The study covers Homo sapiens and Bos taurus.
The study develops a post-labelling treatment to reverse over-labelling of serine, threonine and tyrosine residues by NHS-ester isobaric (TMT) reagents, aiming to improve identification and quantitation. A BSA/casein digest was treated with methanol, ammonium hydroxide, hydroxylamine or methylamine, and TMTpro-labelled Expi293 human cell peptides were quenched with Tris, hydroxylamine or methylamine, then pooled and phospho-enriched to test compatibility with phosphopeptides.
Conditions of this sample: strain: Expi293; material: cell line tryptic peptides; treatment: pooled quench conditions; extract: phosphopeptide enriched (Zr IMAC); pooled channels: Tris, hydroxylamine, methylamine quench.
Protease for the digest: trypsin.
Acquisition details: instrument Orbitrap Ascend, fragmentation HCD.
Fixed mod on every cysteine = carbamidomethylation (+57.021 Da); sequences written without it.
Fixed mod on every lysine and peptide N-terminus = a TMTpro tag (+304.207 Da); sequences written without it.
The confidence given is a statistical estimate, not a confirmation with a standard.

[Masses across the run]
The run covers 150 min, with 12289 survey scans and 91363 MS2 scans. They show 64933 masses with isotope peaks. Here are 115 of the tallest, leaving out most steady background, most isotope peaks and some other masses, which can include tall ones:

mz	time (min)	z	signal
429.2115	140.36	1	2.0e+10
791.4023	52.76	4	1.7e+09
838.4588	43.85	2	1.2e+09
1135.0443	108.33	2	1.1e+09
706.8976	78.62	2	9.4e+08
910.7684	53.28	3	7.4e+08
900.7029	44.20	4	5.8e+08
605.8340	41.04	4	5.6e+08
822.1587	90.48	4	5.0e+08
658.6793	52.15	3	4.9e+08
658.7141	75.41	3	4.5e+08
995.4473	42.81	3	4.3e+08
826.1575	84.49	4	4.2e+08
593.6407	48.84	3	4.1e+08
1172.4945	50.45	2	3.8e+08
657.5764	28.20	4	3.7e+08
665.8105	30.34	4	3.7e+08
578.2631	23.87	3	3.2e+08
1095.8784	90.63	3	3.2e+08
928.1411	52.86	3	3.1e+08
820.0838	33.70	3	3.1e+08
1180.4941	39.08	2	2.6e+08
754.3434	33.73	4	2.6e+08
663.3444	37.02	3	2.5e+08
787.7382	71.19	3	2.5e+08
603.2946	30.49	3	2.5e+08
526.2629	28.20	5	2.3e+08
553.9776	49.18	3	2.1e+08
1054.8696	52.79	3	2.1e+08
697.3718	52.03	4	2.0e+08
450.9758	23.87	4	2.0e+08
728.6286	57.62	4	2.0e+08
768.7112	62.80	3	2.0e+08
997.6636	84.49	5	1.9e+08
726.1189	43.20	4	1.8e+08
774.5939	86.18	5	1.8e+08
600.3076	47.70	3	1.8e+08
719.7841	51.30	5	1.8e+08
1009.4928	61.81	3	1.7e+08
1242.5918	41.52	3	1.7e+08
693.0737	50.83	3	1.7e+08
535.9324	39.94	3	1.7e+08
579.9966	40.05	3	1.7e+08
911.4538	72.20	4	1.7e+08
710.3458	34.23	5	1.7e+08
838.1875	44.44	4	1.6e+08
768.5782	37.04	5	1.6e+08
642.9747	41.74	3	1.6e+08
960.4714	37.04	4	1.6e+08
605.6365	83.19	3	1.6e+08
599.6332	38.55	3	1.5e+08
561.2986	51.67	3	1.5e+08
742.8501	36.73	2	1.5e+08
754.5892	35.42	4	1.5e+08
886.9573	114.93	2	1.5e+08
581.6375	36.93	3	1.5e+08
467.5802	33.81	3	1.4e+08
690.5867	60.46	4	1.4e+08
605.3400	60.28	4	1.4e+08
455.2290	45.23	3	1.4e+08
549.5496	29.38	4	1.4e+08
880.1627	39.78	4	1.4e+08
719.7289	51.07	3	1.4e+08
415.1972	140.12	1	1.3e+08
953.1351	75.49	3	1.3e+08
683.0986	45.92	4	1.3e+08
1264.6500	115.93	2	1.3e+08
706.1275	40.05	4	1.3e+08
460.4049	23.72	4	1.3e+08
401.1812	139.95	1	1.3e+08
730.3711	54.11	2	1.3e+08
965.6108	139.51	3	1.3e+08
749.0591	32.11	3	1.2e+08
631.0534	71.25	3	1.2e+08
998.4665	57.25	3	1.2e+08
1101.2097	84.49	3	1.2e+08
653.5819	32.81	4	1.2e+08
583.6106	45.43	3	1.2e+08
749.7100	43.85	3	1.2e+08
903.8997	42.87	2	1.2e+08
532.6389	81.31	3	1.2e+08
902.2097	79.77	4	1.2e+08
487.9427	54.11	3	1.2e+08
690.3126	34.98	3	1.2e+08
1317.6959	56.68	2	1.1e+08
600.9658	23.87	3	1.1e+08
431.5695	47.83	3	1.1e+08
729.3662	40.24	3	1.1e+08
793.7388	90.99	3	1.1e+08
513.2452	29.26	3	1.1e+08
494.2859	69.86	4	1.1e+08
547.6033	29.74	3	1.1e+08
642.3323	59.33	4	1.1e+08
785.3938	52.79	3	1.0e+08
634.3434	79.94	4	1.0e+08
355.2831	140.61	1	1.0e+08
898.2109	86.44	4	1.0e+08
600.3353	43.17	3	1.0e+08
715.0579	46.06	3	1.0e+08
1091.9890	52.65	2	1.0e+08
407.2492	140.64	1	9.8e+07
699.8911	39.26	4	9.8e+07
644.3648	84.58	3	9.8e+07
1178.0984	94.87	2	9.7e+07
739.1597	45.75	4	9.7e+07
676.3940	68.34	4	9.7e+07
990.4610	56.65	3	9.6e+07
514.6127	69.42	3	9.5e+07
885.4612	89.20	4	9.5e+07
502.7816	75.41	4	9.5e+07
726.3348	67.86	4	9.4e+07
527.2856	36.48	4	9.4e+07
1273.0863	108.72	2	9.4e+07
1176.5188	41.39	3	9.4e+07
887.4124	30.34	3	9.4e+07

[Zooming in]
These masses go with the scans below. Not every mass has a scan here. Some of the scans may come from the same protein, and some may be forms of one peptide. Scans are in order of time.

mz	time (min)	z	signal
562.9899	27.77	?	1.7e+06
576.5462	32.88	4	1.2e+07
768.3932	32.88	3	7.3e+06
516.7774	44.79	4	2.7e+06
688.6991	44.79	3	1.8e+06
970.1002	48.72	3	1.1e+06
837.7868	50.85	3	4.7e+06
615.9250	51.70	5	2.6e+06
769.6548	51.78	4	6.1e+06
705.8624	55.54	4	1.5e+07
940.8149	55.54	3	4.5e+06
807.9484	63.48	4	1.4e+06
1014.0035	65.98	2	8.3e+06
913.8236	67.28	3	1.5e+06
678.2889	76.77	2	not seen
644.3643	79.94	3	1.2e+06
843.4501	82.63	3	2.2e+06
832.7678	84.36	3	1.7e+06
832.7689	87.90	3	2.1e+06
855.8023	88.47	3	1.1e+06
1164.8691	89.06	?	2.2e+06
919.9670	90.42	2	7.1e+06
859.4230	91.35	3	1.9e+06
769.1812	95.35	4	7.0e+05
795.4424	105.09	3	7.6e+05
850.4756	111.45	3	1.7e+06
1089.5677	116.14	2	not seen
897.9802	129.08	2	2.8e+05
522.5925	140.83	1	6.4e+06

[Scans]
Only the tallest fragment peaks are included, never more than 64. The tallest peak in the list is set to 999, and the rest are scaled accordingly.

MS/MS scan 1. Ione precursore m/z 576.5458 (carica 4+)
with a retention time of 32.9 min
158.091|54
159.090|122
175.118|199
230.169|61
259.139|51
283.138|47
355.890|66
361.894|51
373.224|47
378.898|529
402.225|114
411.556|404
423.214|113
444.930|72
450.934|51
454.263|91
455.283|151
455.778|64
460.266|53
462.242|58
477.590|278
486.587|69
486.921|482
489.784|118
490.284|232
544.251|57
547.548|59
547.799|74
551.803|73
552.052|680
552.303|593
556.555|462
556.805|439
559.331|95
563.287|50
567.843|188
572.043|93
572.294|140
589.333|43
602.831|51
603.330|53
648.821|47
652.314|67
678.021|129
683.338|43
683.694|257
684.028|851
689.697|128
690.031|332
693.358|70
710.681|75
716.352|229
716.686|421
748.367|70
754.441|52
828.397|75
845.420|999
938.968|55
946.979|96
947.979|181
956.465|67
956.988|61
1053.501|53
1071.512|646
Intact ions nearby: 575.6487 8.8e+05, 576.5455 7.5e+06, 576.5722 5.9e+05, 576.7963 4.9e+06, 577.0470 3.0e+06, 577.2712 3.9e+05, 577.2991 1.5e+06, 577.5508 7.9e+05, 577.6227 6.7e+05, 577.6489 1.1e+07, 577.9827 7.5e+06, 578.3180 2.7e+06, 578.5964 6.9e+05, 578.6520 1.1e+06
Fragment assignments:
* 175.118 = y1+ +R
* 462.242 = y3+ +WT
* 563.287 = y4+ +T
* 748.367 = y6+ +GQ
* 845.420 = y7+ +P
* 423.214 = y7++
* 1071.512 = y9+ +PE
* 455.283 = b3++ +KGD
* 355.890 = b4+++ +R
* 411.556 = b5+++ +S[Phospho]
* 486.921 = b7+++ +PE
* 158.091 = y1-NH3+
* 259.139 = y2-NH3+
* 828.397 = y7-NH3+
* 1053.501 = y9-H2O+
* 648.821 = y11-H3PO4++
* 567.843 = b5-H3PO4++
* 552.052 = p-H3PO4++++
* 572.043 = p-H2O++++
* 572.294 = p-NH3++++
* 283.138 = PGQ internal
* 159.090 = W immonium
* 552.303 = p-H3PO4++++ 13C
Potential peptides:
#1 KGDRS[Phospho]PEPGQTWTR	99%
Source protein: Neuroblast differentiation-associated protein AHNAK (AHNAK, Q09666)

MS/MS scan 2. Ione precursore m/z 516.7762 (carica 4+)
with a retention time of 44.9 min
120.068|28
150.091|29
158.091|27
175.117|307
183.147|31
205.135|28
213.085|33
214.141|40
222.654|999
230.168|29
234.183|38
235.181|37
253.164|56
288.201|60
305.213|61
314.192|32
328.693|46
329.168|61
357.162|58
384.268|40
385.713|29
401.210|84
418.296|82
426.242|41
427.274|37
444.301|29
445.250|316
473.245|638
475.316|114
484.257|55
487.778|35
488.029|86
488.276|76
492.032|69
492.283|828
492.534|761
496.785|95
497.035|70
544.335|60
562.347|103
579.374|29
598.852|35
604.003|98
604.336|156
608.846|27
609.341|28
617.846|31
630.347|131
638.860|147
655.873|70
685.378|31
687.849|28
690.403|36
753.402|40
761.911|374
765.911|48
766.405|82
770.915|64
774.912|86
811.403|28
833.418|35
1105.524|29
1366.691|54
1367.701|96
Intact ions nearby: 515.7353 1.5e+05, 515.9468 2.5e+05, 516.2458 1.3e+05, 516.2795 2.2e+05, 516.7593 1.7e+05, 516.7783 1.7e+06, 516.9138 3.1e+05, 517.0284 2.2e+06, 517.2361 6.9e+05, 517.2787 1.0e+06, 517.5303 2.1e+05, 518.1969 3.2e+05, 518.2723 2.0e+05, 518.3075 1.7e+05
Fragment assignments:
* 175.117 = y1+ +R
* 444.301 = y3+ +LR
* 222.654 = y3++
* 328.693 = y5++ +PD
* 385.713 = y6++ +N
* 687.849 = y11++
* 418.296 = b1+ +L
* 475.316 = b2+ +G
* 562.347 = b3+ +S
* 690.403 = b4+ +Q
* 158.091 = y1-NH3+
* 314.192 = y2-NH3+
* 427.274 = y3-NH3+
* 214.141 = y3-NH3++
* 638.860 = y11-H3PO4++
* 774.912 = y14-H3PO4++
* 544.335 = b3-H2O+
* 598.852 = b9-H3PO4++
* 655.873 = b10-H3PO4++
* 761.911 = b12-H3PO4++
* 492.283 = p-H3PO4++++
* 213.085 = PD internal
* 305.213 = cleaved tag
* 492.534 = p-H3PO4++++ 13C
Potential peptides:
#1 LGSQPIRAS[Phospho]NPDLRR	99%
Source protein: TRAF2 and NCK-interacting protein kinase (TNIK, Q9UKE5)

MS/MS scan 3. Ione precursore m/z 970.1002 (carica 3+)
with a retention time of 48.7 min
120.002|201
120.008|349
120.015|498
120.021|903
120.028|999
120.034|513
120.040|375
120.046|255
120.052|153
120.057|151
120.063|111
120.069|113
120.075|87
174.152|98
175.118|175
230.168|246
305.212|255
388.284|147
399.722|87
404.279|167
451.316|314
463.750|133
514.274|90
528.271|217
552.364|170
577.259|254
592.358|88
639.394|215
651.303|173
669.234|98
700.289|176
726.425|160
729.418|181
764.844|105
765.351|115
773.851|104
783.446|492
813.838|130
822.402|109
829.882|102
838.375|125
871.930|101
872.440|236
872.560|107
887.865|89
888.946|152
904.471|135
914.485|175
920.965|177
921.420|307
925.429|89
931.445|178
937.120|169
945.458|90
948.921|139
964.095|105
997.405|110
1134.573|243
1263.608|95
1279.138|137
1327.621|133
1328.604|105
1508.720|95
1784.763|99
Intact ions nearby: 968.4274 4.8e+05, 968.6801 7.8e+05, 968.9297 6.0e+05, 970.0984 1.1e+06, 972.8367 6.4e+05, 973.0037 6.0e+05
Fragment assignments:
* 451.316 = y1+ +K
* 552.364 = y2+ +T
* 639.394 = y3+ +S
* 726.425 = y4+ +S
* 783.446 = y5+ +G
* 914.485 = y6+ +M
* 1134.573 = y8+ +YG
* 1263.608 = y9+ +E
* 1508.720 = y12+ +SGT
* 404.279 = b1+ +V
* 592.358 = b3+ +ST
* 729.418 = b4+ +H
* 577.259 = b7++ +S[Phospho]QE
* 700.289 = b9++ +MD
* 997.405 = b15++
* 399.722 = b5-H3PO4++
* 463.750 = b6-H3PO4++
* 528.271 = b7-H3PO4++
* 651.303 = b9-H3PO4++
* 773.851 = b12-H3PO4++
* 813.838 = b12-H2O++
* 838.375 = b13-H3PO4++
* 964.095 = p-NH3+++
* 305.212 = cleaved tag
Potential peptides:
#1 VSTHS[Phospho]QEMDSGTEYGMGSSTK picked at isotope +1	99%
Source protein: TRAF2 and NCK-interacting protein kinase (TNIK, Q9UKE5)

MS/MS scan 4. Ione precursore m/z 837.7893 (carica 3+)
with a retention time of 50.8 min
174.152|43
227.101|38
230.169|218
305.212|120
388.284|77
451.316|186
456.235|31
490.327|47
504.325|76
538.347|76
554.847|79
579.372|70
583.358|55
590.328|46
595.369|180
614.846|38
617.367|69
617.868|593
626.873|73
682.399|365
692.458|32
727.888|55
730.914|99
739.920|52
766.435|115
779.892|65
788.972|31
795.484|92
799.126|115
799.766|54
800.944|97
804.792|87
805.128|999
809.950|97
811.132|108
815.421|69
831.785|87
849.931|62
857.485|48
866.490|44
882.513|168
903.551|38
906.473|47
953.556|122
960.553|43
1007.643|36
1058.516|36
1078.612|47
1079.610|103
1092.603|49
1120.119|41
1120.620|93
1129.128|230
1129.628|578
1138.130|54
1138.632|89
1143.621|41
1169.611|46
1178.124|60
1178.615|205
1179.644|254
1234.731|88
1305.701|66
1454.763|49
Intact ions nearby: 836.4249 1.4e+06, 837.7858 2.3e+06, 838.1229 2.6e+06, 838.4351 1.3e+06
Fragment assignments:
* 451.316 = y1+ +K
* 538.347 = y2+ +S
* 595.369 = y3+ +G
* 682.399 = y4+ +S
* 795.484 = y5+ +I
* 882.513 = y6+ +S
* 953.556 = y7+ +A
* 1179.644 = y9+ +PE
* 590.328 = y9++
* 1007.643 = b5+
* 504.325 = b5++
* 554.847 = b6++ +T
* 583.358 = b7++ +G
* 815.421 = b11++
* 1234.731 = b8-H3PO4+
* 617.868 = b8-H3PO4++
* 730.914 = b10-H3PO4++
* 766.435 = b11-H3PO4++
* 809.950 = b12-H3PO4++
* 849.931 = b12-H2O++
* 866.490 = b13-H3PO4++
* 906.473 = b13-H2O++
* 805.128 = p-H3PO4+++
* 831.785 = p-H2O+++
* 227.101 = PE internal
* 490.327 = KG internal
* 305.212 = cleaved tag
Potential peptides:
#1 GKGGVTGS[Phospho]PEASISGSK	99%
Source protein: Neuroblast differentiation-associated protein AHNAK (AHNAK, Q09666)

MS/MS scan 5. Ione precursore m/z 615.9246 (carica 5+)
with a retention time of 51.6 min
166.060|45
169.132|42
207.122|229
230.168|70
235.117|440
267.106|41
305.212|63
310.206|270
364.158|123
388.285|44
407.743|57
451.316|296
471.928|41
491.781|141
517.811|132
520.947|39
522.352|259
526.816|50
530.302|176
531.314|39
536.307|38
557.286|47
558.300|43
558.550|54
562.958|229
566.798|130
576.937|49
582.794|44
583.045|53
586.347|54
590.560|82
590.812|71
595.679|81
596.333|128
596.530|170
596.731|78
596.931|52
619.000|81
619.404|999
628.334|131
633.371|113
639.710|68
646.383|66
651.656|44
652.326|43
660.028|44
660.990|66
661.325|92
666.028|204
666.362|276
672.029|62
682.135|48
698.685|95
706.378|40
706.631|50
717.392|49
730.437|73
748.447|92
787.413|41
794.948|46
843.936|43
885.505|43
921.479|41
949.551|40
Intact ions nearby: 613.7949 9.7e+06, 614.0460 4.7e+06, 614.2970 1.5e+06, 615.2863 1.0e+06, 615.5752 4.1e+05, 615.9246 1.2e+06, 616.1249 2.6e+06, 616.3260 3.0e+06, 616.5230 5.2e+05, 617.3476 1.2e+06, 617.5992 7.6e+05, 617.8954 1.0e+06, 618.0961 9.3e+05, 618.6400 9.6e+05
Fragment assignments:
* 451.316 = y1+ +K
* 522.352 = y2+ +A
* 619.404 = y3+ +P
* 310.206 = y3++
* 748.447 = y4+ +E
* 885.505 = y5+ +H
* 491.781 = y6++ +P
* 646.383 = y9++ +PVL
* 520.947 = b8+++
* 660.990 = b12+++
* 698.685 = b13+++ +L
* 730.437 = y4-H2O+
* 407.743 = b5-H3PO4++
* 843.936 = b10-H3PO4++
* 596.333 = p-H3PO4^5
* 364.158 = PHE internal
* 305.212 = cleaved tag
* 596.530 = p-H3PO4^5 13C
* 596.731 = p-H3PO4^5 13C2
* 596.931 = p-H3PO4^5 13C3
* 661.325 = b12+++ 13C
Potential peptides:
#1 VRANS[Phospho]KSEGS[Phospho]PVLPHEPAK	65%
#2 VRANS[Phospho]KS[Phospho]EGSPVLPHEPAK	20%
#3 VRANSKS[Phospho]EGS[Phospho]PVLPHEPAK	15%
Source protein: TRAF2 and NCK-interacting protein kinase (TNIK, Q9UKE5)

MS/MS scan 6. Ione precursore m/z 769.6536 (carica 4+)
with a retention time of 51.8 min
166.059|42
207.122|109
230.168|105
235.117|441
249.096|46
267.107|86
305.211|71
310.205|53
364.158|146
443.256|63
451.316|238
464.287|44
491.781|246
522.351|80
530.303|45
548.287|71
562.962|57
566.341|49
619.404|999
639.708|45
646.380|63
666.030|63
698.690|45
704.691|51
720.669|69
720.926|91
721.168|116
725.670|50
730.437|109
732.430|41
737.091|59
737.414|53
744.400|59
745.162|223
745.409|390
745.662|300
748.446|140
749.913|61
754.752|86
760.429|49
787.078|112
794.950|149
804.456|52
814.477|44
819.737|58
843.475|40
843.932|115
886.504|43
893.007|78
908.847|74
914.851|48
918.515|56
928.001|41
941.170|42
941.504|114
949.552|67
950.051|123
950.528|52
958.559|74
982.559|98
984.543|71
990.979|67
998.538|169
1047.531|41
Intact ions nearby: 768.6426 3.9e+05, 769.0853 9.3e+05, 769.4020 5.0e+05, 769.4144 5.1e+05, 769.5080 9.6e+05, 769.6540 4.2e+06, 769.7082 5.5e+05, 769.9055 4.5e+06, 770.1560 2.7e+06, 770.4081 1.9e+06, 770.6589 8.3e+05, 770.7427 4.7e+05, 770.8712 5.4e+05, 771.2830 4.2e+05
Fragment assignments:
* 451.316 = y1+ +K
* 522.351 = y2+ +A
* 619.404 = y3+ +P
* 310.205 = y3++
* 748.446 = y4+ +E
* 443.256 = y5++ +H
* 982.559 = y6+ +P
* 491.781 = y6++
* 646.380 = y9++ +PVL
* 990.979 = b12++
* 1047.531 = b13++ +L
* 698.690 = b13+++
* 819.737 = b16+++ +PHE
* 730.437 = y4-H2O+
* 814.477 = b5-H3PO4+
* 843.932 = b10-H3PO4++
* 998.538 = b13-H3PO4++
* 745.162 = p-H3PO4++++
* 207.122 = PH-CO internal
* 235.117 = PH internal
* 249.096 = HE-H2O internal
* 267.107 = HE internal
* 364.158 = PHE internal
* 305.211 = cleaved tag
* 745.409 = p-H3PO4++++ 13C
* 745.662 = p-H3PO4++++ 13C2
Potential peptides:
#1 VRANS[Phospho]KSEGS[Phospho]PVLPHEPAK	60%
#2 VRANSKS[Phospho]EGS[Phospho]PVLPHEPAK	30%
#3 VRANS[Phospho]KS[Phospho]EGSPVLPHEPAK	10%
Source protein: TRAF2 and NCK-interacting protein kinase (TNIK, Q9UKE5)

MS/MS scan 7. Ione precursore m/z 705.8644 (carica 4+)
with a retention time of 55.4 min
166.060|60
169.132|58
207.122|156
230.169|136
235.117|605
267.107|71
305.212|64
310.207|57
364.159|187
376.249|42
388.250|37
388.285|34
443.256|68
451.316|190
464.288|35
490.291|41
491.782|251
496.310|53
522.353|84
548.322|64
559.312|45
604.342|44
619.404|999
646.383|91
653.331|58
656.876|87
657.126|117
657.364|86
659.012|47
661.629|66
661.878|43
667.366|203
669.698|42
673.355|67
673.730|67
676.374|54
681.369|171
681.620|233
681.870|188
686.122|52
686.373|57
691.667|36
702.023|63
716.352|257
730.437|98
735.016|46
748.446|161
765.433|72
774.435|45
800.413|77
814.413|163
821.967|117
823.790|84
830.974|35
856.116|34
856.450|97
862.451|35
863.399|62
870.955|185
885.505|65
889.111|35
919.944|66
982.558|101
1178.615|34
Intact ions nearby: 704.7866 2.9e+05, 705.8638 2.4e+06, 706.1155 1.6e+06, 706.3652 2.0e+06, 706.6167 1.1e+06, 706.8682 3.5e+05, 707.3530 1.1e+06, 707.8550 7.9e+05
Fragment assignments:
* 451.316 = y1+ +K
* 522.353 = y2+ +A
* 619.404 = y3+ +P
* 310.207 = y3++
* 748.446 = y4+ +E
* 885.505 = y5+ +H
* 443.256 = y5++
* 982.558 = y6+ +P
* 491.782 = y6++
* 548.322 = y7++ +L
* 646.383 = y9++ +PV
* 376.249 = b1+ +A
* 490.291 = b2+ +N
* 653.331 = b6++
* 863.399 = b10++
* 919.944 = b11++ +L
* 691.667 = b13+++ +PH
* 730.437 = y4-H2O+
* 559.312 = b3-H3PO4+
* 496.310 = b4-H3PO4++
* 604.342 = b6-H3PO4++
* 716.352 = b8-H3PO4++
* 814.413 = b10-H3PO4++
* 870.955 = b11-H3PO4++
* 681.369 = p-H3PO4++++
* 207.122 = PH-CO internal
* 235.117 = PH internal
* 267.107 = HE internal
* 364.159 = PHE internal
* 305.212 = cleaved tag
* 681.620 = p-H3PO4++++ 13C
* 681.870 = p-H3PO4++++ 13C2
Potential peptides:
#1 ANS[Phospho]KSEGS[Phospho]PVLPHEPAK	95%
Source protein: TRAF2 and NCK-interacting protein kinase (TNIK, Q9UKE5)

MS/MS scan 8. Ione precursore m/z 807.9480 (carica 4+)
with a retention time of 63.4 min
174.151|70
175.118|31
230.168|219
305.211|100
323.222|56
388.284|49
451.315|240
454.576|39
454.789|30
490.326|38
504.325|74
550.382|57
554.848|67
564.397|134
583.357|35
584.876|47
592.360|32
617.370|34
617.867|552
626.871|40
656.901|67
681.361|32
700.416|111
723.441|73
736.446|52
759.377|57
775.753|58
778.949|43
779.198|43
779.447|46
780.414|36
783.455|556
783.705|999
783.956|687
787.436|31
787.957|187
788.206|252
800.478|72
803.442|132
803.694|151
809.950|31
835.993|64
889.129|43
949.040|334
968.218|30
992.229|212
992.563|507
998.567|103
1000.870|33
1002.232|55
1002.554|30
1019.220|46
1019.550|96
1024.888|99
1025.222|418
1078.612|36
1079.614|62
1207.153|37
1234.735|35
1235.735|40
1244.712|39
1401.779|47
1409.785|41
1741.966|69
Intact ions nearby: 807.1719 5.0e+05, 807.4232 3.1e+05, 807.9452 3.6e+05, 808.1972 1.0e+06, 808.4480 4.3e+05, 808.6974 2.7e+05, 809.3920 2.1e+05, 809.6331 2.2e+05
Compared with scan 4, this peptide measures about 717.42 Da heavier. Shared peaks include scan 4's b5++, b6++, b7++ and y1+. Moved by the same mass, divided by the ion's charge: scan 4's y9++ to 949.040 (y13++ here).
Fragment assignments:
* 451.315 = y1+ +K
* 564.397 = y2+ +L
* 736.446 = y4+ +GD
* 584.876 = y5++ +K
* 656.901 = y7++ +GS
* 700.416 = y8++ +S
* 800.478 = y10++ +SI
* 835.993 = y11++ +A
* 949.040 = y13++ +PE
* 454.789 = b4++
* 504.325 = b5++ +V
* 554.848 = b6++ +T
* 583.357 = b7++ +G
* 889.129 = b19+++
* 1234.735 = b8-H3PO4+
* 617.867 = b8-H3PO4++
* 809.950 = b12-H3PO4++
* 783.455 = p-H3PO4++++
* 803.442 = p-H2O++++
* 803.694 = p-NH3++++
* 305.211 = cleaved tag
* 783.705 = p-H3PO4++++ 13C
* 783.956 = p-H3PO4++++ 13C2
* 1235.735 = b8-H3PO4+ 13C
Potential peptides:
#1 GKGGVTGS[Phospho]PEASISGSKGDLK	99%
Source protein: Neuroblast differentiation-associated protein AHNAK (AHNAK, Q09666)

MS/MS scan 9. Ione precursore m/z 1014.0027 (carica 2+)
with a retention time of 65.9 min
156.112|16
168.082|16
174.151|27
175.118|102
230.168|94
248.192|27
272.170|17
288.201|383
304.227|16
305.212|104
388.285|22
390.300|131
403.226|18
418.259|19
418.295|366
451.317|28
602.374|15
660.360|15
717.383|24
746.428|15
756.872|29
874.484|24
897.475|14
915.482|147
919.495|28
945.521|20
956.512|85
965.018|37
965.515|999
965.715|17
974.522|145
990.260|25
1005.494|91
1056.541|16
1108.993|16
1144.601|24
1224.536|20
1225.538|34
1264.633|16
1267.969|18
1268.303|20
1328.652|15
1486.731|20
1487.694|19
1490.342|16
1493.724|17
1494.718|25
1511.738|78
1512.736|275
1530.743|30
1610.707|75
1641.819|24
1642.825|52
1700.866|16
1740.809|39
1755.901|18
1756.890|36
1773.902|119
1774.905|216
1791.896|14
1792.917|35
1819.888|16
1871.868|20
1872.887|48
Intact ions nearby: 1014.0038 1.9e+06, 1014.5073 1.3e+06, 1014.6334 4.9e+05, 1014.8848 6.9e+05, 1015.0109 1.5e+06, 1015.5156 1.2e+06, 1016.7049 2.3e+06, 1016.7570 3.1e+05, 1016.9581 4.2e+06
Fragment assignments:
* 175.118 = y1+ +R
* 288.201 = y2+ +I
* 403.226 = y3+ +D
* 660.360 = y6+ +SAV
* 717.383 = y7+ +G
* 915.482 = y9+ +PT
* 418.295 = b1+ +L
* 602.374 = b3+ +PS
* 746.428 = b5+ +GS
* 874.484 = b7+ +GA
* 945.521 = b8+ +A
* 897.475 = y9-H2O+
* 1511.738 = y17-H3PO4+
* 1641.819 = b16-H3PO4+
* 390.300 = a1+
* 965.018 = p-H3PO4++
* 1005.494 = p-NH3++
* 305.212 = cleaved tag
Potential peptides:
#1 LPSGSGAAS[Phospho]PTGSAVDIR	99%
Source protein: Neuroblast differentiation-associated protein AHNAK (AHNAK, Q09666)

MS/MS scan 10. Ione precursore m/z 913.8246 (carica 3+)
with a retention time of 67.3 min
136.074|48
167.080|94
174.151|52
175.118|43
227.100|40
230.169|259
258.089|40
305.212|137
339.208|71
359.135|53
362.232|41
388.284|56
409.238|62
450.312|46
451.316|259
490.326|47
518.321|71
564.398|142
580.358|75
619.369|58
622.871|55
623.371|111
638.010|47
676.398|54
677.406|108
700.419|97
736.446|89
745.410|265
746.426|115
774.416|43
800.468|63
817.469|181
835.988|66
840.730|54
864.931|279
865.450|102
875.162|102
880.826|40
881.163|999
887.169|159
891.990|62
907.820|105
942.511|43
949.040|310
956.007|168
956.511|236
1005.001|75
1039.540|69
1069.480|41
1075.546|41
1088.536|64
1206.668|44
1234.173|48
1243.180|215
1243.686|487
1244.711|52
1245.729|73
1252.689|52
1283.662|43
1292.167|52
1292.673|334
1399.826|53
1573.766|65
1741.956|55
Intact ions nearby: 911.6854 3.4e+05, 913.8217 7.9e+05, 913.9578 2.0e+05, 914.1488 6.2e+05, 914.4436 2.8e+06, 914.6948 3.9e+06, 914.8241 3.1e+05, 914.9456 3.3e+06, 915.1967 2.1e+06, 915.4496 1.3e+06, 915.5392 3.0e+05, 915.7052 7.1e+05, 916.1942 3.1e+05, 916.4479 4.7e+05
Against scan 8, this peptide measures about 489.31 Da lighter. Recurring here: that scan's y1+, y2+, y4+, y8++, y10++, y11++ and y13++.
Fragment assignments:
* 451.316 = y1+ +K
* 564.398 = y2+ +L
* 736.446 = y4+ +GD
* 1399.826 = y8+
* 700.419 = y8++
* 800.468 = y10++ +SI
* 835.988 = y11++ +A
* 949.040 = y13++ +PE
* 362.232 = b1+ +G
* 518.321 = b3+ +GV
* 619.369 = b4+ +T
* 1069.480 = b8+
* 1088.536 = b17++
* 745.410 = b6-H3PO4+
* 1039.540 = b17-H3PO4++
* 490.326 = a3+
* 881.163 = p-H3PO4+++
* 907.820 = p-H2O+++
* 305.212 = cleaved tag
Potential peptides:
#1 GGVTGS[Phospho]PEASISGSKGDLK	99%
Source protein: Neuroblast differentiation-associated protein AHNAK (AHNAK, Q09666)

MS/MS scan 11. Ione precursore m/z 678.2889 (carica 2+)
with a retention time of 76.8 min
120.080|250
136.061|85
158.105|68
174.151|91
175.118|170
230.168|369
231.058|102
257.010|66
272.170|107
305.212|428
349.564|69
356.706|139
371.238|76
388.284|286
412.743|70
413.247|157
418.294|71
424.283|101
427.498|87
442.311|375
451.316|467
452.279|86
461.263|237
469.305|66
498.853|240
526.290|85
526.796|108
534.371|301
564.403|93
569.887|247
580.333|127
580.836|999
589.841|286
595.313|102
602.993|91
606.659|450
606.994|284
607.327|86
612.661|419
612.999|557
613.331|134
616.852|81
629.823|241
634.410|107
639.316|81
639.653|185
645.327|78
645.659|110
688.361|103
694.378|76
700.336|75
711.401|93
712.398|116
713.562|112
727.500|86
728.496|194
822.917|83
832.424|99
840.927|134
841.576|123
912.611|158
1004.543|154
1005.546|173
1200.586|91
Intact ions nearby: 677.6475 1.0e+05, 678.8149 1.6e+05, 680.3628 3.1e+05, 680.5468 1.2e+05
Fragment assignments: -
Potential peptides: no peptide assigned

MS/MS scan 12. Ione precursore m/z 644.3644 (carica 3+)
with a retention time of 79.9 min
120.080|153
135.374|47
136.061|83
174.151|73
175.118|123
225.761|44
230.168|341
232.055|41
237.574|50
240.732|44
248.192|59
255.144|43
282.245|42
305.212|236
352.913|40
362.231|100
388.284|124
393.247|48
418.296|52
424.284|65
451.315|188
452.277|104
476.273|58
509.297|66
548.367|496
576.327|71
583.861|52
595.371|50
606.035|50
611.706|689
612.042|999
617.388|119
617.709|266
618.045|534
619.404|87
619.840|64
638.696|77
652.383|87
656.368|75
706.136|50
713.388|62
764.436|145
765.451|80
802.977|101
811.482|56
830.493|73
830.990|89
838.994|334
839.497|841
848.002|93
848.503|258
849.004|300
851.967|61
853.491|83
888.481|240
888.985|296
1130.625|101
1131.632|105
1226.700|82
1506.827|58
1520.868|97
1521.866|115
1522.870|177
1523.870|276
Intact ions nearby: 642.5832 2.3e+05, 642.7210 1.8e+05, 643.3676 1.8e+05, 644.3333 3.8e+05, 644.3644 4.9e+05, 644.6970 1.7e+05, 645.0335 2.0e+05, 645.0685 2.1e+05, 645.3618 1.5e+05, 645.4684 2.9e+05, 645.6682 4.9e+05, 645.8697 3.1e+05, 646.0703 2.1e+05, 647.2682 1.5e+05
Fragment assignments:
* 451.315 = y1+ +K
* 548.367 = y2+ +P
* 452.277 = b1+ +F
* 509.297 = b2+ +G
* 656.368 = b3+ +F
* 713.388 = b4+ +G
* 617.388 = y3-H3PO4+
* 1130.625 = y4-NH3+
* 424.284 = a1+
* 611.706 = p-H3PO4+++
* 120.080 = F immonium
* 305.212 = cleaved tag
* 612.042 = p-H3PO4+++ 13C
* 1131.632 = y4-NH3+ 13C
Potential peptides:
#1 FGFGAKS[Phospho]PK	99%
Source protein: Neuroblast differentiation-associated protein AHNAK (AHNAK, Q09666)

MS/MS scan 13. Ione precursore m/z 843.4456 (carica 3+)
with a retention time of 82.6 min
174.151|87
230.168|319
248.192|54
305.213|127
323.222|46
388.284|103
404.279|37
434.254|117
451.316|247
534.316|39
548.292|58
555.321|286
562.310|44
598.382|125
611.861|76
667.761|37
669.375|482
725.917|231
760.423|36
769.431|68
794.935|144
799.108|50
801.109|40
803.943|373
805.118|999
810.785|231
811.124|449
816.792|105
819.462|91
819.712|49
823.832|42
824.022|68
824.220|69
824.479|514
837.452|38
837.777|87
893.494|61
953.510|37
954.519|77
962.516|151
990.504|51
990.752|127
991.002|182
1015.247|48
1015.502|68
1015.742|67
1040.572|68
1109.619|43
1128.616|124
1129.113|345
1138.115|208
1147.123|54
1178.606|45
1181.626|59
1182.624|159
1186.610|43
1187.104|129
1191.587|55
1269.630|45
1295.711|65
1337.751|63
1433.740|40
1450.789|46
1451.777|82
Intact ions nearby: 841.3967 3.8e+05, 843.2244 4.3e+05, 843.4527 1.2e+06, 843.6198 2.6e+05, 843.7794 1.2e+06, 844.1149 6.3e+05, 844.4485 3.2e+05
Fragment assignments:
* 451.316 = y1+ +K
* 598.382 = y2+ +F
* 824.479 = y4+ +PE
* 1191.587 = y7+ +ISS[Phospho]
* 434.254 = b1+ +E
* 562.310 = b3+ +GA
* 555.321 = b5++ +KD
* 611.861 = b6++ +I
* 1337.751 = b7+ +D
* 669.375 = b7++
* 725.917 = b8++ +I
* 769.431 = b9++ +S
* 893.494 = y5-H3PO4+
* 760.423 = b9-H2O++
* 803.943 = b10-H3PO4++
* 534.316 = a3+
* 810.785 = p-H3PO4+++
* 837.777 = p-NH3+++
* 305.213 = cleaved tag
* 811.124 = p-H3PO4+++ 13C
Potential peptides:
#1 EGAKDIDISS[Phospho]PEFK	95%
Source protein: Neuroblast differentiation-associated protein AHNAK (AHNAK, Q09666)

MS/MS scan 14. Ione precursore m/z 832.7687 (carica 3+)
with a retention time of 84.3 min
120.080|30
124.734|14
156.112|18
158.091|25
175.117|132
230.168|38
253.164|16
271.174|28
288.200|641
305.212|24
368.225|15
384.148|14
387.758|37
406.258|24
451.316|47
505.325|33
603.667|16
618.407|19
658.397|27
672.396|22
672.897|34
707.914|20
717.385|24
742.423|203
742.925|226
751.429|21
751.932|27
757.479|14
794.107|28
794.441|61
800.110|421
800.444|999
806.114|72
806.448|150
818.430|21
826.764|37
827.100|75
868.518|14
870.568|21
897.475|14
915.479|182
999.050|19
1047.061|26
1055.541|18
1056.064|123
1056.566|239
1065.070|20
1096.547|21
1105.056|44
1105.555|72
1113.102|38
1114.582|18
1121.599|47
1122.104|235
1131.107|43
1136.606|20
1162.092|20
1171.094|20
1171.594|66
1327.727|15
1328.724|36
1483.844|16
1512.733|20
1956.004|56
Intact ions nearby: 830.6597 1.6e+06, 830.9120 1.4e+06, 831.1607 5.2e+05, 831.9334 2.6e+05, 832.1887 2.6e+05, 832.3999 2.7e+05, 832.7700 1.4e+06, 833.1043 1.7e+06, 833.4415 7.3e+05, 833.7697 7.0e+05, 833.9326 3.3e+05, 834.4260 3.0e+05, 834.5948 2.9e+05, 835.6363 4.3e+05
Relative to scan 9, this peptide measures about 469.29 Da heavier. Recurring here: that scan's y1+, y2+, y7+ and y9+.
Fragment assignments:
* 175.117 = y1+ +R
* 288.200 = y2+ +I
* 717.385 = y7+
* 818.430 = y8+ +T
* 915.479 = y9+ +P
* 406.258 = b1+ +T
* 505.325 = b2+ +V
* 618.407 = b3+ +I
* 387.758 = b4++ +R
* 672.396 = b11++
* 707.914 = b12++ +A
* 1105.056 = b20++
* 158.091 = y1-NH3+
* 271.174 = y2-NH3+
* 897.475 = y9-H2O+
* 1055.541 = y11-H3PO4+
* 757.479 = b4-NH3+
* 870.568 = b5-NH3+
* 1483.844 = b13-H3PO4+
* 742.423 = b13-H3PO4++
* 1056.064 = b20-H3PO4++
* 1096.547 = b20-NH3++
* 800.110 = p-H3PO4+++
* 826.764 = p-H2O+++
* 827.100 = p-NH3+++
* 305.212 = cleaved tag
* 672.897 = b11++ 13C
* 742.925 = b13-H3PO4++ 13C
* 800.444 = p-H3PO4+++ 13C
* 1056.566 = b20-H3PO4++ 13C
* 1105.555 = b20++ 13C
Potential peptides:
#1 TVIRLPSGSGAAS[Phospho]PTGSAVDIR	99%
Source protein: Neuroblast differentiation-associated protein AHNAK (AHNAK, Q09666)

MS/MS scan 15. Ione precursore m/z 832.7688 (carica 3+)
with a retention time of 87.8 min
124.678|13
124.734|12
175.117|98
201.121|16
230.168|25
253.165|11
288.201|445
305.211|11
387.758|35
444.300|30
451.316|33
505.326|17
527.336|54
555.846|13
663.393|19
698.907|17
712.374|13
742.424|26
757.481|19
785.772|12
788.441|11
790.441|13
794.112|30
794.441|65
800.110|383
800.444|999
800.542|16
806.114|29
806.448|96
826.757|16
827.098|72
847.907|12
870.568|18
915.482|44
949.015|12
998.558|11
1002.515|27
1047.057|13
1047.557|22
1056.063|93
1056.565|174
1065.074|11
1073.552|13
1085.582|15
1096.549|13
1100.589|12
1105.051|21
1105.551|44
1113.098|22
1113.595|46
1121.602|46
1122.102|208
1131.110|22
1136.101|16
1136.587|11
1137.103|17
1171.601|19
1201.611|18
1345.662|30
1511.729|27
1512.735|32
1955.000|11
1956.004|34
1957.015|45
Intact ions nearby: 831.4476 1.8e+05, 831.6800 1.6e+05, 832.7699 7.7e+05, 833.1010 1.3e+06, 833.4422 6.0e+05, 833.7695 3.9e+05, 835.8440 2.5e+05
Same precursor as scan 14, but 3 min later. A modification may sit on another residue here, which would move the fragments between the two sites. Shared peaks include that scan's b2+, b4++, b20++, y1+, y2+ and y9+.
Fragment assignments:
* 175.117 = y1+ +R
* 288.201 = y2+ +I
* 915.482 = y9+
* 1002.515 = y10+ +S
* 1073.552 = y11+ +A
* 1201.611 = y13+ +GA
* 1345.662 = y15+ +GS
* 505.326 = b2+ +TV
* 387.758 = b4++ +IR
* 444.300 = b5++ +L
* 712.374 = b11++
* 1105.051 = b20++
* 1511.729 = y17-H3PO4+
* 757.481 = b4-NH3+
* 870.568 = b5-NH3+
* 527.336 = b7-H3PO4++
* 555.846 = b8-H3PO4++
* 663.393 = b11-H3PO4++
* 698.907 = b12-H3PO4++
* 742.424 = b13-H3PO4++
* 949.015 = b18-H3PO4++
* 998.558 = b19-H3PO4++
* 1056.063 = b20-H3PO4++
* 1096.549 = b20-NH3++
* 800.110 = p-H3PO4+++
* 827.098 = p-NH3+++
* 305.211 = cleaved tag
* 800.444 = p-H3PO4+++ 13C
* 1056.565 = b20-H3PO4++ 13C
* 1105.551 = b20++ 13C
* 1512.735 = y17-H3PO4+ 13C
Potential peptides:
#1 TVIRLPS[Phospho]GSGAASPTGSAVDIR	99%
Source protein: Neuroblast differentiation-associated protein AHNAK (AHNAK, Q09666)

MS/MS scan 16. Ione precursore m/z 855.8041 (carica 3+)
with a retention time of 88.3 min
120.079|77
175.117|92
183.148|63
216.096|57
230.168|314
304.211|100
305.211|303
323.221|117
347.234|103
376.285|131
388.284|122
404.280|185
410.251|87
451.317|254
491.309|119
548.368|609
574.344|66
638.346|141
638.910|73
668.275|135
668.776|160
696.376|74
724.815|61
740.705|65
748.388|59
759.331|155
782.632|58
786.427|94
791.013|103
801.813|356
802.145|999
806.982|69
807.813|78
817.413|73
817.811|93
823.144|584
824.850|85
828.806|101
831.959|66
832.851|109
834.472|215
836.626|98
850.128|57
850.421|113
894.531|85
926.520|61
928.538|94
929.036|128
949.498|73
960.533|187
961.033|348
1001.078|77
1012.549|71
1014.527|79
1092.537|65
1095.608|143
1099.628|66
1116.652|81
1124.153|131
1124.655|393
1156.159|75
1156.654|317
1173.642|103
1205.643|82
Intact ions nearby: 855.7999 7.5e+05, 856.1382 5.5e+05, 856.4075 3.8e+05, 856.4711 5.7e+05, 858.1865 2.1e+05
Fragment assignments:
* 451.317 = y1+ +K
* 548.368 = y2+ +P
* 404.280 = b1+ +V
* 491.309 = b2+ +S
* 638.346 = b3+ +M[Oxidation]
* 850.421 = b5+ +PD
* 949.498 = b6+ +V
* 638.910 = y6-H3PO4++
* 574.344 = b3-CH4SO+
* 786.427 = b5-CH4SO+
* 960.533 = b12-H3PO4++
* 376.285 = a1+
* 823.144 = p-H3PO4+++
* 834.472 = p-CH4SO+++
* 850.128 = p-NH3+++
* 305.211 = cleaved tag
* 961.033 = b12-H3PO4++ 13C
Potential peptides:
#1 VSM[Oxidation]PDVELNLKS[Phospho]PK	99%
Source protein: Neuroblast differentiation-associated protein AHNAK (AHNAK, Q09666)

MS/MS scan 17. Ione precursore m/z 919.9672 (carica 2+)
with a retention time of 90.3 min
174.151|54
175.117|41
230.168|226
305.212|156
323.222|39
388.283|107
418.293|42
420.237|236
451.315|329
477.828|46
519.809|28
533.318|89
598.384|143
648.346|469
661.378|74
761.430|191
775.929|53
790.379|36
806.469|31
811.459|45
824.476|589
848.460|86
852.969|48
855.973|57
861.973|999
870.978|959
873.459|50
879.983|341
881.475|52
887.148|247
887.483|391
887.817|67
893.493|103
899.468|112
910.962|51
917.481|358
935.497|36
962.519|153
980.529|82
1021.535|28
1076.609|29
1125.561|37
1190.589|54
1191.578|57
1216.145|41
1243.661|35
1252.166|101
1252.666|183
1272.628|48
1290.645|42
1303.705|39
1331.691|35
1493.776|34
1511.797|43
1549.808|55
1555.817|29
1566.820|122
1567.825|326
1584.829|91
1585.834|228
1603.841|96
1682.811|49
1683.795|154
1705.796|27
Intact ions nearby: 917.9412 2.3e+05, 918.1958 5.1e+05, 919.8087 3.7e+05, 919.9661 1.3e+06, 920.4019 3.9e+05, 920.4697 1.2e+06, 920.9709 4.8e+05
Against scan 13, this peptide measures about 689.40 Da lighter. Recurring here: scan 13's y1+, y2+, y4+ and y7+. Shifted by that mass: that scan's b7+ to 648.346 (b3+ here).
Fragment assignments:
* 451.315 = y1+ +K
* 598.384 = y2+ +F
* 824.476 = y4+ +PE
* 1191.578 = y7+ +ISS[Phospho]
* 420.237 = b1+ +D
* 533.318 = b2+ +I
* 648.346 = b3+ +D
* 761.430 = b4+ +I
* 848.460 = b5+ +S
* 806.469 = y4-H2O+
* 893.493 = y5-H3PO4+
* 980.529 = y6-H3PO4+
* 917.481 = b6-H3PO4+
* 1290.645 = b9-H3PO4+
* 870.978 = p-H3PO4++
* 910.962 = p-H2O++
* 305.212 = cleaved tag
Potential peptides:
#1 DIDISS[Phospho]PEFK	99%
Source protein: Neuroblast differentiation-associated protein AHNAK (AHNAK, Q09666)

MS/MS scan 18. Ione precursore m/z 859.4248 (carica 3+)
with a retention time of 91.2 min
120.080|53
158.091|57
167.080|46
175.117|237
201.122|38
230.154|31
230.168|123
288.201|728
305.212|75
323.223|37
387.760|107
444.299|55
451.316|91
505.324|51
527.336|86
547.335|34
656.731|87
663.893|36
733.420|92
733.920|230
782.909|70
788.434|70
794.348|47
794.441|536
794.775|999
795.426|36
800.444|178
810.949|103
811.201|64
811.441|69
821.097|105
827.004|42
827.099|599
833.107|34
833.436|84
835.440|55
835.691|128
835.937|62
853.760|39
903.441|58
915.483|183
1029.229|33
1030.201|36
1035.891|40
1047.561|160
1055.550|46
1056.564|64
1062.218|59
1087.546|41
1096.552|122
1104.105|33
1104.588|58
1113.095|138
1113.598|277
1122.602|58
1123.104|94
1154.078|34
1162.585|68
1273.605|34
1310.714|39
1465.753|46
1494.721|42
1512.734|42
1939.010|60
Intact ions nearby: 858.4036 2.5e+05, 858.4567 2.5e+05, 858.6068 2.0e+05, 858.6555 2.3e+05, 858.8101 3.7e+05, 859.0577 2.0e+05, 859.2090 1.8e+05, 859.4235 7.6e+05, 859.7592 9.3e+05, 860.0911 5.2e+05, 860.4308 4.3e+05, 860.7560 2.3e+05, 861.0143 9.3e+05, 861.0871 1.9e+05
Relative to scan 15, this peptide measures about 79.97 Da heavier. Shared peaks include that scan's b2+, b4++, b5++, y1+, y2+ and y9+.
Fragment assignments:
* 175.117 = y1+ +R
* 288.201 = y2+ +I
* 915.483 = y9+
* 505.324 = b2+ +TV
* 387.760 = b4++ +IR
* 444.299 = b5++ +L
* 158.091 = y1-NH3+
* 1055.550 = y11-H3PO4+
* 527.336 = b7-H3PO4++
* 853.760 = p-NH3+++
* 305.212 = cleaved tag
Potential peptides:
#1 TVIRLPS[Phospho]GSGAAS[Phospho]PTGSAVDIR	80%
#2 TVIRLPSGS[Phospho]GAAS[Phospho]PTGSAVDIR	5%
Source protein: Neuroblast differentiation-associated protein AHNAK (AHNAK, Q09666)

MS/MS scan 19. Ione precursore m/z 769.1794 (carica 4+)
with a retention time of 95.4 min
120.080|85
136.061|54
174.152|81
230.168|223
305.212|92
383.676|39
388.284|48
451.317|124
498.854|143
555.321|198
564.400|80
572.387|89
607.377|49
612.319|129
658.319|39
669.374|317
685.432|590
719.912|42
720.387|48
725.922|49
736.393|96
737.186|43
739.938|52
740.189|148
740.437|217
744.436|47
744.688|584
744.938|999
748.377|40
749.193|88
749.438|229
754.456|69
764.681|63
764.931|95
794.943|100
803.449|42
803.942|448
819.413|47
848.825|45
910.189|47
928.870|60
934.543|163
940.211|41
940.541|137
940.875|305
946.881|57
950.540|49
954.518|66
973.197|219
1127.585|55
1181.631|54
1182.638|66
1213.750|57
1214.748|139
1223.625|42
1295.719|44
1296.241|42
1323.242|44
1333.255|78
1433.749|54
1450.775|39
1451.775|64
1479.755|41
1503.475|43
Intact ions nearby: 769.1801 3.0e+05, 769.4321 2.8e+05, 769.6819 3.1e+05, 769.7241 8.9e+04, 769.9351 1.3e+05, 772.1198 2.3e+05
Relative to scan 13, the neutral mass is about 545.37 Da heavier. The peaks in common include scan 13's b5++, b7++, b8++ and y1+.
Fragment assignments:
* 451.317 = y1+ +K
* 564.400 = y2+ +I
* 498.854 = y3++ +K
* 572.387 = y4++ +F
* 685.432 = y6++ +PE
* 555.321 = b5++
* 669.374 = b7++ +ID
* 725.922 = b8++ +I
* 803.449 = y8-H2O++
* 803.942 = b10-H3PO4++
* 744.688 = p-H3PO4++++
* 764.681 = p-H2O++++
* 764.931 = p-NH3++++
* 120.080 = F immonium
* 305.212 = cleaved tag
* 744.938 = p-H3PO4++++ 13C
Potential peptides:
#1 EGAKDIDISS[Phospho]PEFKIK	90%
#2 EGAKDIDIS[Phospho]SPEFKIK	10%
Source protein: Neuroblast differentiation-associated protein AHNAK (AHNAK, Q09666)

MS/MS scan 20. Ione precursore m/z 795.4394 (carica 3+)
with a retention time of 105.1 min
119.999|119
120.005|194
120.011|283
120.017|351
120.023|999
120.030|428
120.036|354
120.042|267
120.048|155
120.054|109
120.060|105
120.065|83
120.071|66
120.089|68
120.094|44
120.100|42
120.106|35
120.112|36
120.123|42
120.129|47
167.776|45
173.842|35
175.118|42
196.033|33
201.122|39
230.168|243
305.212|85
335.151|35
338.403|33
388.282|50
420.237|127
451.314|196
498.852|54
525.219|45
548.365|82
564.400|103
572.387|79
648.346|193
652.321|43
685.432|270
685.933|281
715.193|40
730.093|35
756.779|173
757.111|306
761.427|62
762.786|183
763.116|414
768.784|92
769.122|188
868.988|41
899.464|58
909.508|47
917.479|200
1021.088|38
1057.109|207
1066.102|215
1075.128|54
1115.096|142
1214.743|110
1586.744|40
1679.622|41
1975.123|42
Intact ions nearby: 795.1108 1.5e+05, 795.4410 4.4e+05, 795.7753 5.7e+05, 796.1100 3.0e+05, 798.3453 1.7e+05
Compared with scan 17, the neutral mass is about 545.38 Da heavier. The peaks in common include scan 17's b1+, b3+, b4+ and y1+.
Fragment assignments:
* 451.314 = y1+ +K
* 564.400 = y2+ +I
* 498.852 = y3++ +K
* 572.387 = y4++ +F
* 685.432 = y6++ +PE
* 868.988 = y9++ +ISS[Phospho]
* 420.237 = b1+ +D
* 648.346 = b3+ +ID
* 761.427 = b4+ +I
* 917.479 = b6-H3PO4+
* 762.786 = p-H3PO4+++
* 305.212 = cleaved tag
* 685.933 = y6++ 13C
* 763.116 = p-H3PO4+++ 13C
Potential peptides:
#1 DIDISS[Phospho]PEFKIK	70%
#2 DIDIS[Phospho]SPEFKIK	25%
Source protein: Neuroblast differentiation-associated protein AHNAK (AHNAK, Q09666)

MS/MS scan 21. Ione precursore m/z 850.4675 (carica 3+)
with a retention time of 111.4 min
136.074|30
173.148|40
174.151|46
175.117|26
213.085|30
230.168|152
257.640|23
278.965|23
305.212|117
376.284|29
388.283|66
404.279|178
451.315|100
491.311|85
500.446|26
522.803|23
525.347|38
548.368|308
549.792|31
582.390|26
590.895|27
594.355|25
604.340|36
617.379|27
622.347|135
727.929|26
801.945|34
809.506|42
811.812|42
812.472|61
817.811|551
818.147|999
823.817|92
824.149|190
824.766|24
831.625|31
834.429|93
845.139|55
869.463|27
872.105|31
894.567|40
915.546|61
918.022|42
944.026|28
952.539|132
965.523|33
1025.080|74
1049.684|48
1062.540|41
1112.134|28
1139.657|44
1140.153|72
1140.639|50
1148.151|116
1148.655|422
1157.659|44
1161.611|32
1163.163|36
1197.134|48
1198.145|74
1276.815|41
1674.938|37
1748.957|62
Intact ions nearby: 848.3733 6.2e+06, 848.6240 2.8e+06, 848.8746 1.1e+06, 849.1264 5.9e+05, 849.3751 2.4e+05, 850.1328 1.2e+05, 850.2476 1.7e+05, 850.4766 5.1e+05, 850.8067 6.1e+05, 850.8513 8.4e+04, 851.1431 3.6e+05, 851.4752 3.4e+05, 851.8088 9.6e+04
Against scan 16, the neutral mass is about 16.01 Da lighter. Shared peaks include scan 16's b1+, b2+, y1+ and y2+. Shifted by that mass: that scan's b3+ to 622.347, b5+ to 834.429.
Fragment assignments:
* 451.315 = y1+ +K
* 548.368 = y2+ +P
* 404.279 = b1+ +V
* 491.311 = b2+ +S
* 622.347 = b3+ +M
* 834.429 = b5+ +PD
* 1062.540 = b7+ +VE
* 918.022 = b11++
* 1049.684 = y4-H3PO4+
* 525.347 = y4-H3PO4++
* 1276.815 = y6-H3PO4+
* 809.506 = y9-H3PO4++
* 915.546 = y11-H3PO4++
* 604.340 = b3-H2O+
* 952.539 = b12-H3PO4++
* 376.284 = a1+
* 594.355 = a3+
* 817.811 = p-H3PO4+++
* 305.212 = cleaved tag
* 818.147 = p-H3PO4+++ 13C
Potential peptides:
#1 VSMPDVELNLKS[Phospho]PK	99%
Source protein: Neuroblast differentiation-associated protein AHNAK (AHNAK, Q09666)

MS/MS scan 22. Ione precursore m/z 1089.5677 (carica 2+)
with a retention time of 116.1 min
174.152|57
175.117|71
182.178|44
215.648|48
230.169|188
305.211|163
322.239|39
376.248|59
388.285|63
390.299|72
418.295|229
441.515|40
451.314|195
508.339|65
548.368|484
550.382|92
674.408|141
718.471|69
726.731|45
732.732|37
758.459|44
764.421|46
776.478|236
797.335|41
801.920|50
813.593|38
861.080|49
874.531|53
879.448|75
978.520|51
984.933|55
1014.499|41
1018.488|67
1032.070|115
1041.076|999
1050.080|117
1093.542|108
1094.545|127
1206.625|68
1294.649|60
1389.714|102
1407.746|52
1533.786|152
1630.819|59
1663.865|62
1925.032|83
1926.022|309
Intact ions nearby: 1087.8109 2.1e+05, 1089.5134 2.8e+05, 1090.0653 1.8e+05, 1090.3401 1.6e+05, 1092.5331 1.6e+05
Fragment assignments:
* 451.314 = y1+ +K
* 548.368 = y2+ +P
* 418.295 = b1+ +I
* 764.421 = b4+ +SMQ
* 879.448 = b5+ +D
* 978.520 = b6+ +V
* 1093.542 = b7+ +D
* 1206.625 = b8+ +L
* 674.408 = y4-H3PO4+
* 874.531 = y6-H3PO4+
* 1389.714 = b10-NH3+
* 390.299 = a1+
* 305.211 = cleaved tag
* 1094.545 = b7+ 13C
Potential peptides:
#1 ISMQDVDLSLGS[Phospho]PK	98%
Source protein: Neuroblast differentiation-associated protein AHNAK (AHNAK, Q09666)

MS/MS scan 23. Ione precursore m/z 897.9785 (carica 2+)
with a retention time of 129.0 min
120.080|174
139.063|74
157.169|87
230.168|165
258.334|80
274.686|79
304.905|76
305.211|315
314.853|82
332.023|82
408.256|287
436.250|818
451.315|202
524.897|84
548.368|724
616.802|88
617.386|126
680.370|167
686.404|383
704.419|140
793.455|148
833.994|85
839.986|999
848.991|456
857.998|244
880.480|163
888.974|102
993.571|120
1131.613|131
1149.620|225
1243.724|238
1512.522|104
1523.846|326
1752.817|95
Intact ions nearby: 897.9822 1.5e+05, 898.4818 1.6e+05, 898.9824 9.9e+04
Fragment assignments:
* 451.315 = y1+ +K
* 548.368 = y2+ +P
* 436.250 = b1+ +M
* 680.370 = b3+ +PF
* 793.455 = b4+ +L
* 880.480 = b5+ +S
* 993.571 = b6+ +I
* 617.386 = y3-H3PO4+
* 704.419 = y4-H3PO4+
* 1149.620 = b8-H3PO4+
* 408.256 = a1+
* 848.991 = p-H3PO4++
* 888.974 = p-H2O++
* 120.080 = F immonium
* 305.211 = cleaved tag
Potential peptides:
#1 MPFLSISS[Phospho]PK	98%
Source protein: Neuroblast differentiation-associated protein AHNAK (AHNAK, Q09666)

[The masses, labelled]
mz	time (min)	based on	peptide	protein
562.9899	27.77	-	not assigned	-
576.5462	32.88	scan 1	KGDRS[Phospho]PEPGQTWTR	AHNAK
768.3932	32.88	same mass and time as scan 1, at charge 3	KGDRS[Phospho]PEPGQTWTR	AHNAK
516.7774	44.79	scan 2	LGSQPIRAS[Phospho]NPDLRR	TNIK
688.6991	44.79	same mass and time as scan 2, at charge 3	LGSQPIRAS[Phospho]NPDLRR	TNIK
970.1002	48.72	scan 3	VSTHS[Phospho]QEMDSGTEYGMGSSTK picked at isotope +1	TNIK
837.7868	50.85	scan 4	GKGGVTGS[Phospho]PEASISGSK	AHNAK
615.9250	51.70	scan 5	VRANS[Phospho]KSEGS[Phospho]PVLPHEPAK (site uncertain)	TNIK
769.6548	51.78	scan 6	VRANS[Phospho]KSEGS[Phospho]PVLPHEPAK (site uncertain)	TNIK
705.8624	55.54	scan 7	ANS[Phospho]KSEGS[Phospho]PVLPHEPAK	TNIK
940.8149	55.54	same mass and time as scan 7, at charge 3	ANS[Phospho]KSEGS[Phospho]PVLPHEPAK	TNIK
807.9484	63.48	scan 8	GKGGVTGS[Phospho]PEASISGSKGDLK	AHNAK
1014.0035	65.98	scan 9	LPSGSGAAS[Phospho]PTGSAVDIR	AHNAK
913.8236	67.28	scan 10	GGVTGS[Phospho]PEASISGSKGDLK	AHNAK
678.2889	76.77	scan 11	not assigned	-
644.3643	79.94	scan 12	FGFGAKS[Phospho]PK	AHNAK
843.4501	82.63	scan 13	EGAKDIDISS[Phospho]PEFK	AHNAK
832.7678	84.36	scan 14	TVIRLPSGSGAAS[Phospho]PTGSAVDIR	AHNAK
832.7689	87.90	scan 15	TVIRLPS[Phospho]GSGAASPTGSAVDIR	AHNAK
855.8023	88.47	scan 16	VSM[Oxidation]PDVELNLKS[Phospho]PK	AHNAK
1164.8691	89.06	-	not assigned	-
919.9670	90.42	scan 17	DIDISS[Phospho]PEFK	AHNAK
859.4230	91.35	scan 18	TVIRLPS[Phospho]GSGAAS[Phospho]PTGSAVDIR (site uncertain)	AHNAK
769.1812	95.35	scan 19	EGAKDIDISS[Phospho]PEFKIK (site uncertain)	AHNAK
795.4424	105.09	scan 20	DIDISS[Phospho]PEFKIK (site uncertain)	AHNAK
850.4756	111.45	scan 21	VSMPDVELNLKS[Phospho]PK	AHNAK
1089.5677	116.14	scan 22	ISMQDVDLSLGS[Phospho]PK	AHNAK
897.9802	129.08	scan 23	MPFLSISS[Phospho]PK	AHNAK
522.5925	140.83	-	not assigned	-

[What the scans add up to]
- Scans 1, 4, 8, 9, 10, 12, 13, 14, 15, 16, 17, 18, 19, 20, 21, 22 and 23: 14 peptides of Neuroblast differentiation-associated protein AHNAK (AHNAK, Q09666). These scans cover residues 89-102, 168-183, 204-225, 500-513, 3405-3428, 4980-4988 and 5724-5744 of its 5890 residues.
- Scans 2, 3, 5, 6 and 7: 4 peptides of TRAF2 and NCK-interacting protein kinase (TNIK, Q9UKE5). These scans cover residues 699-713, 760-778 and 950-970 of its 1360 residues.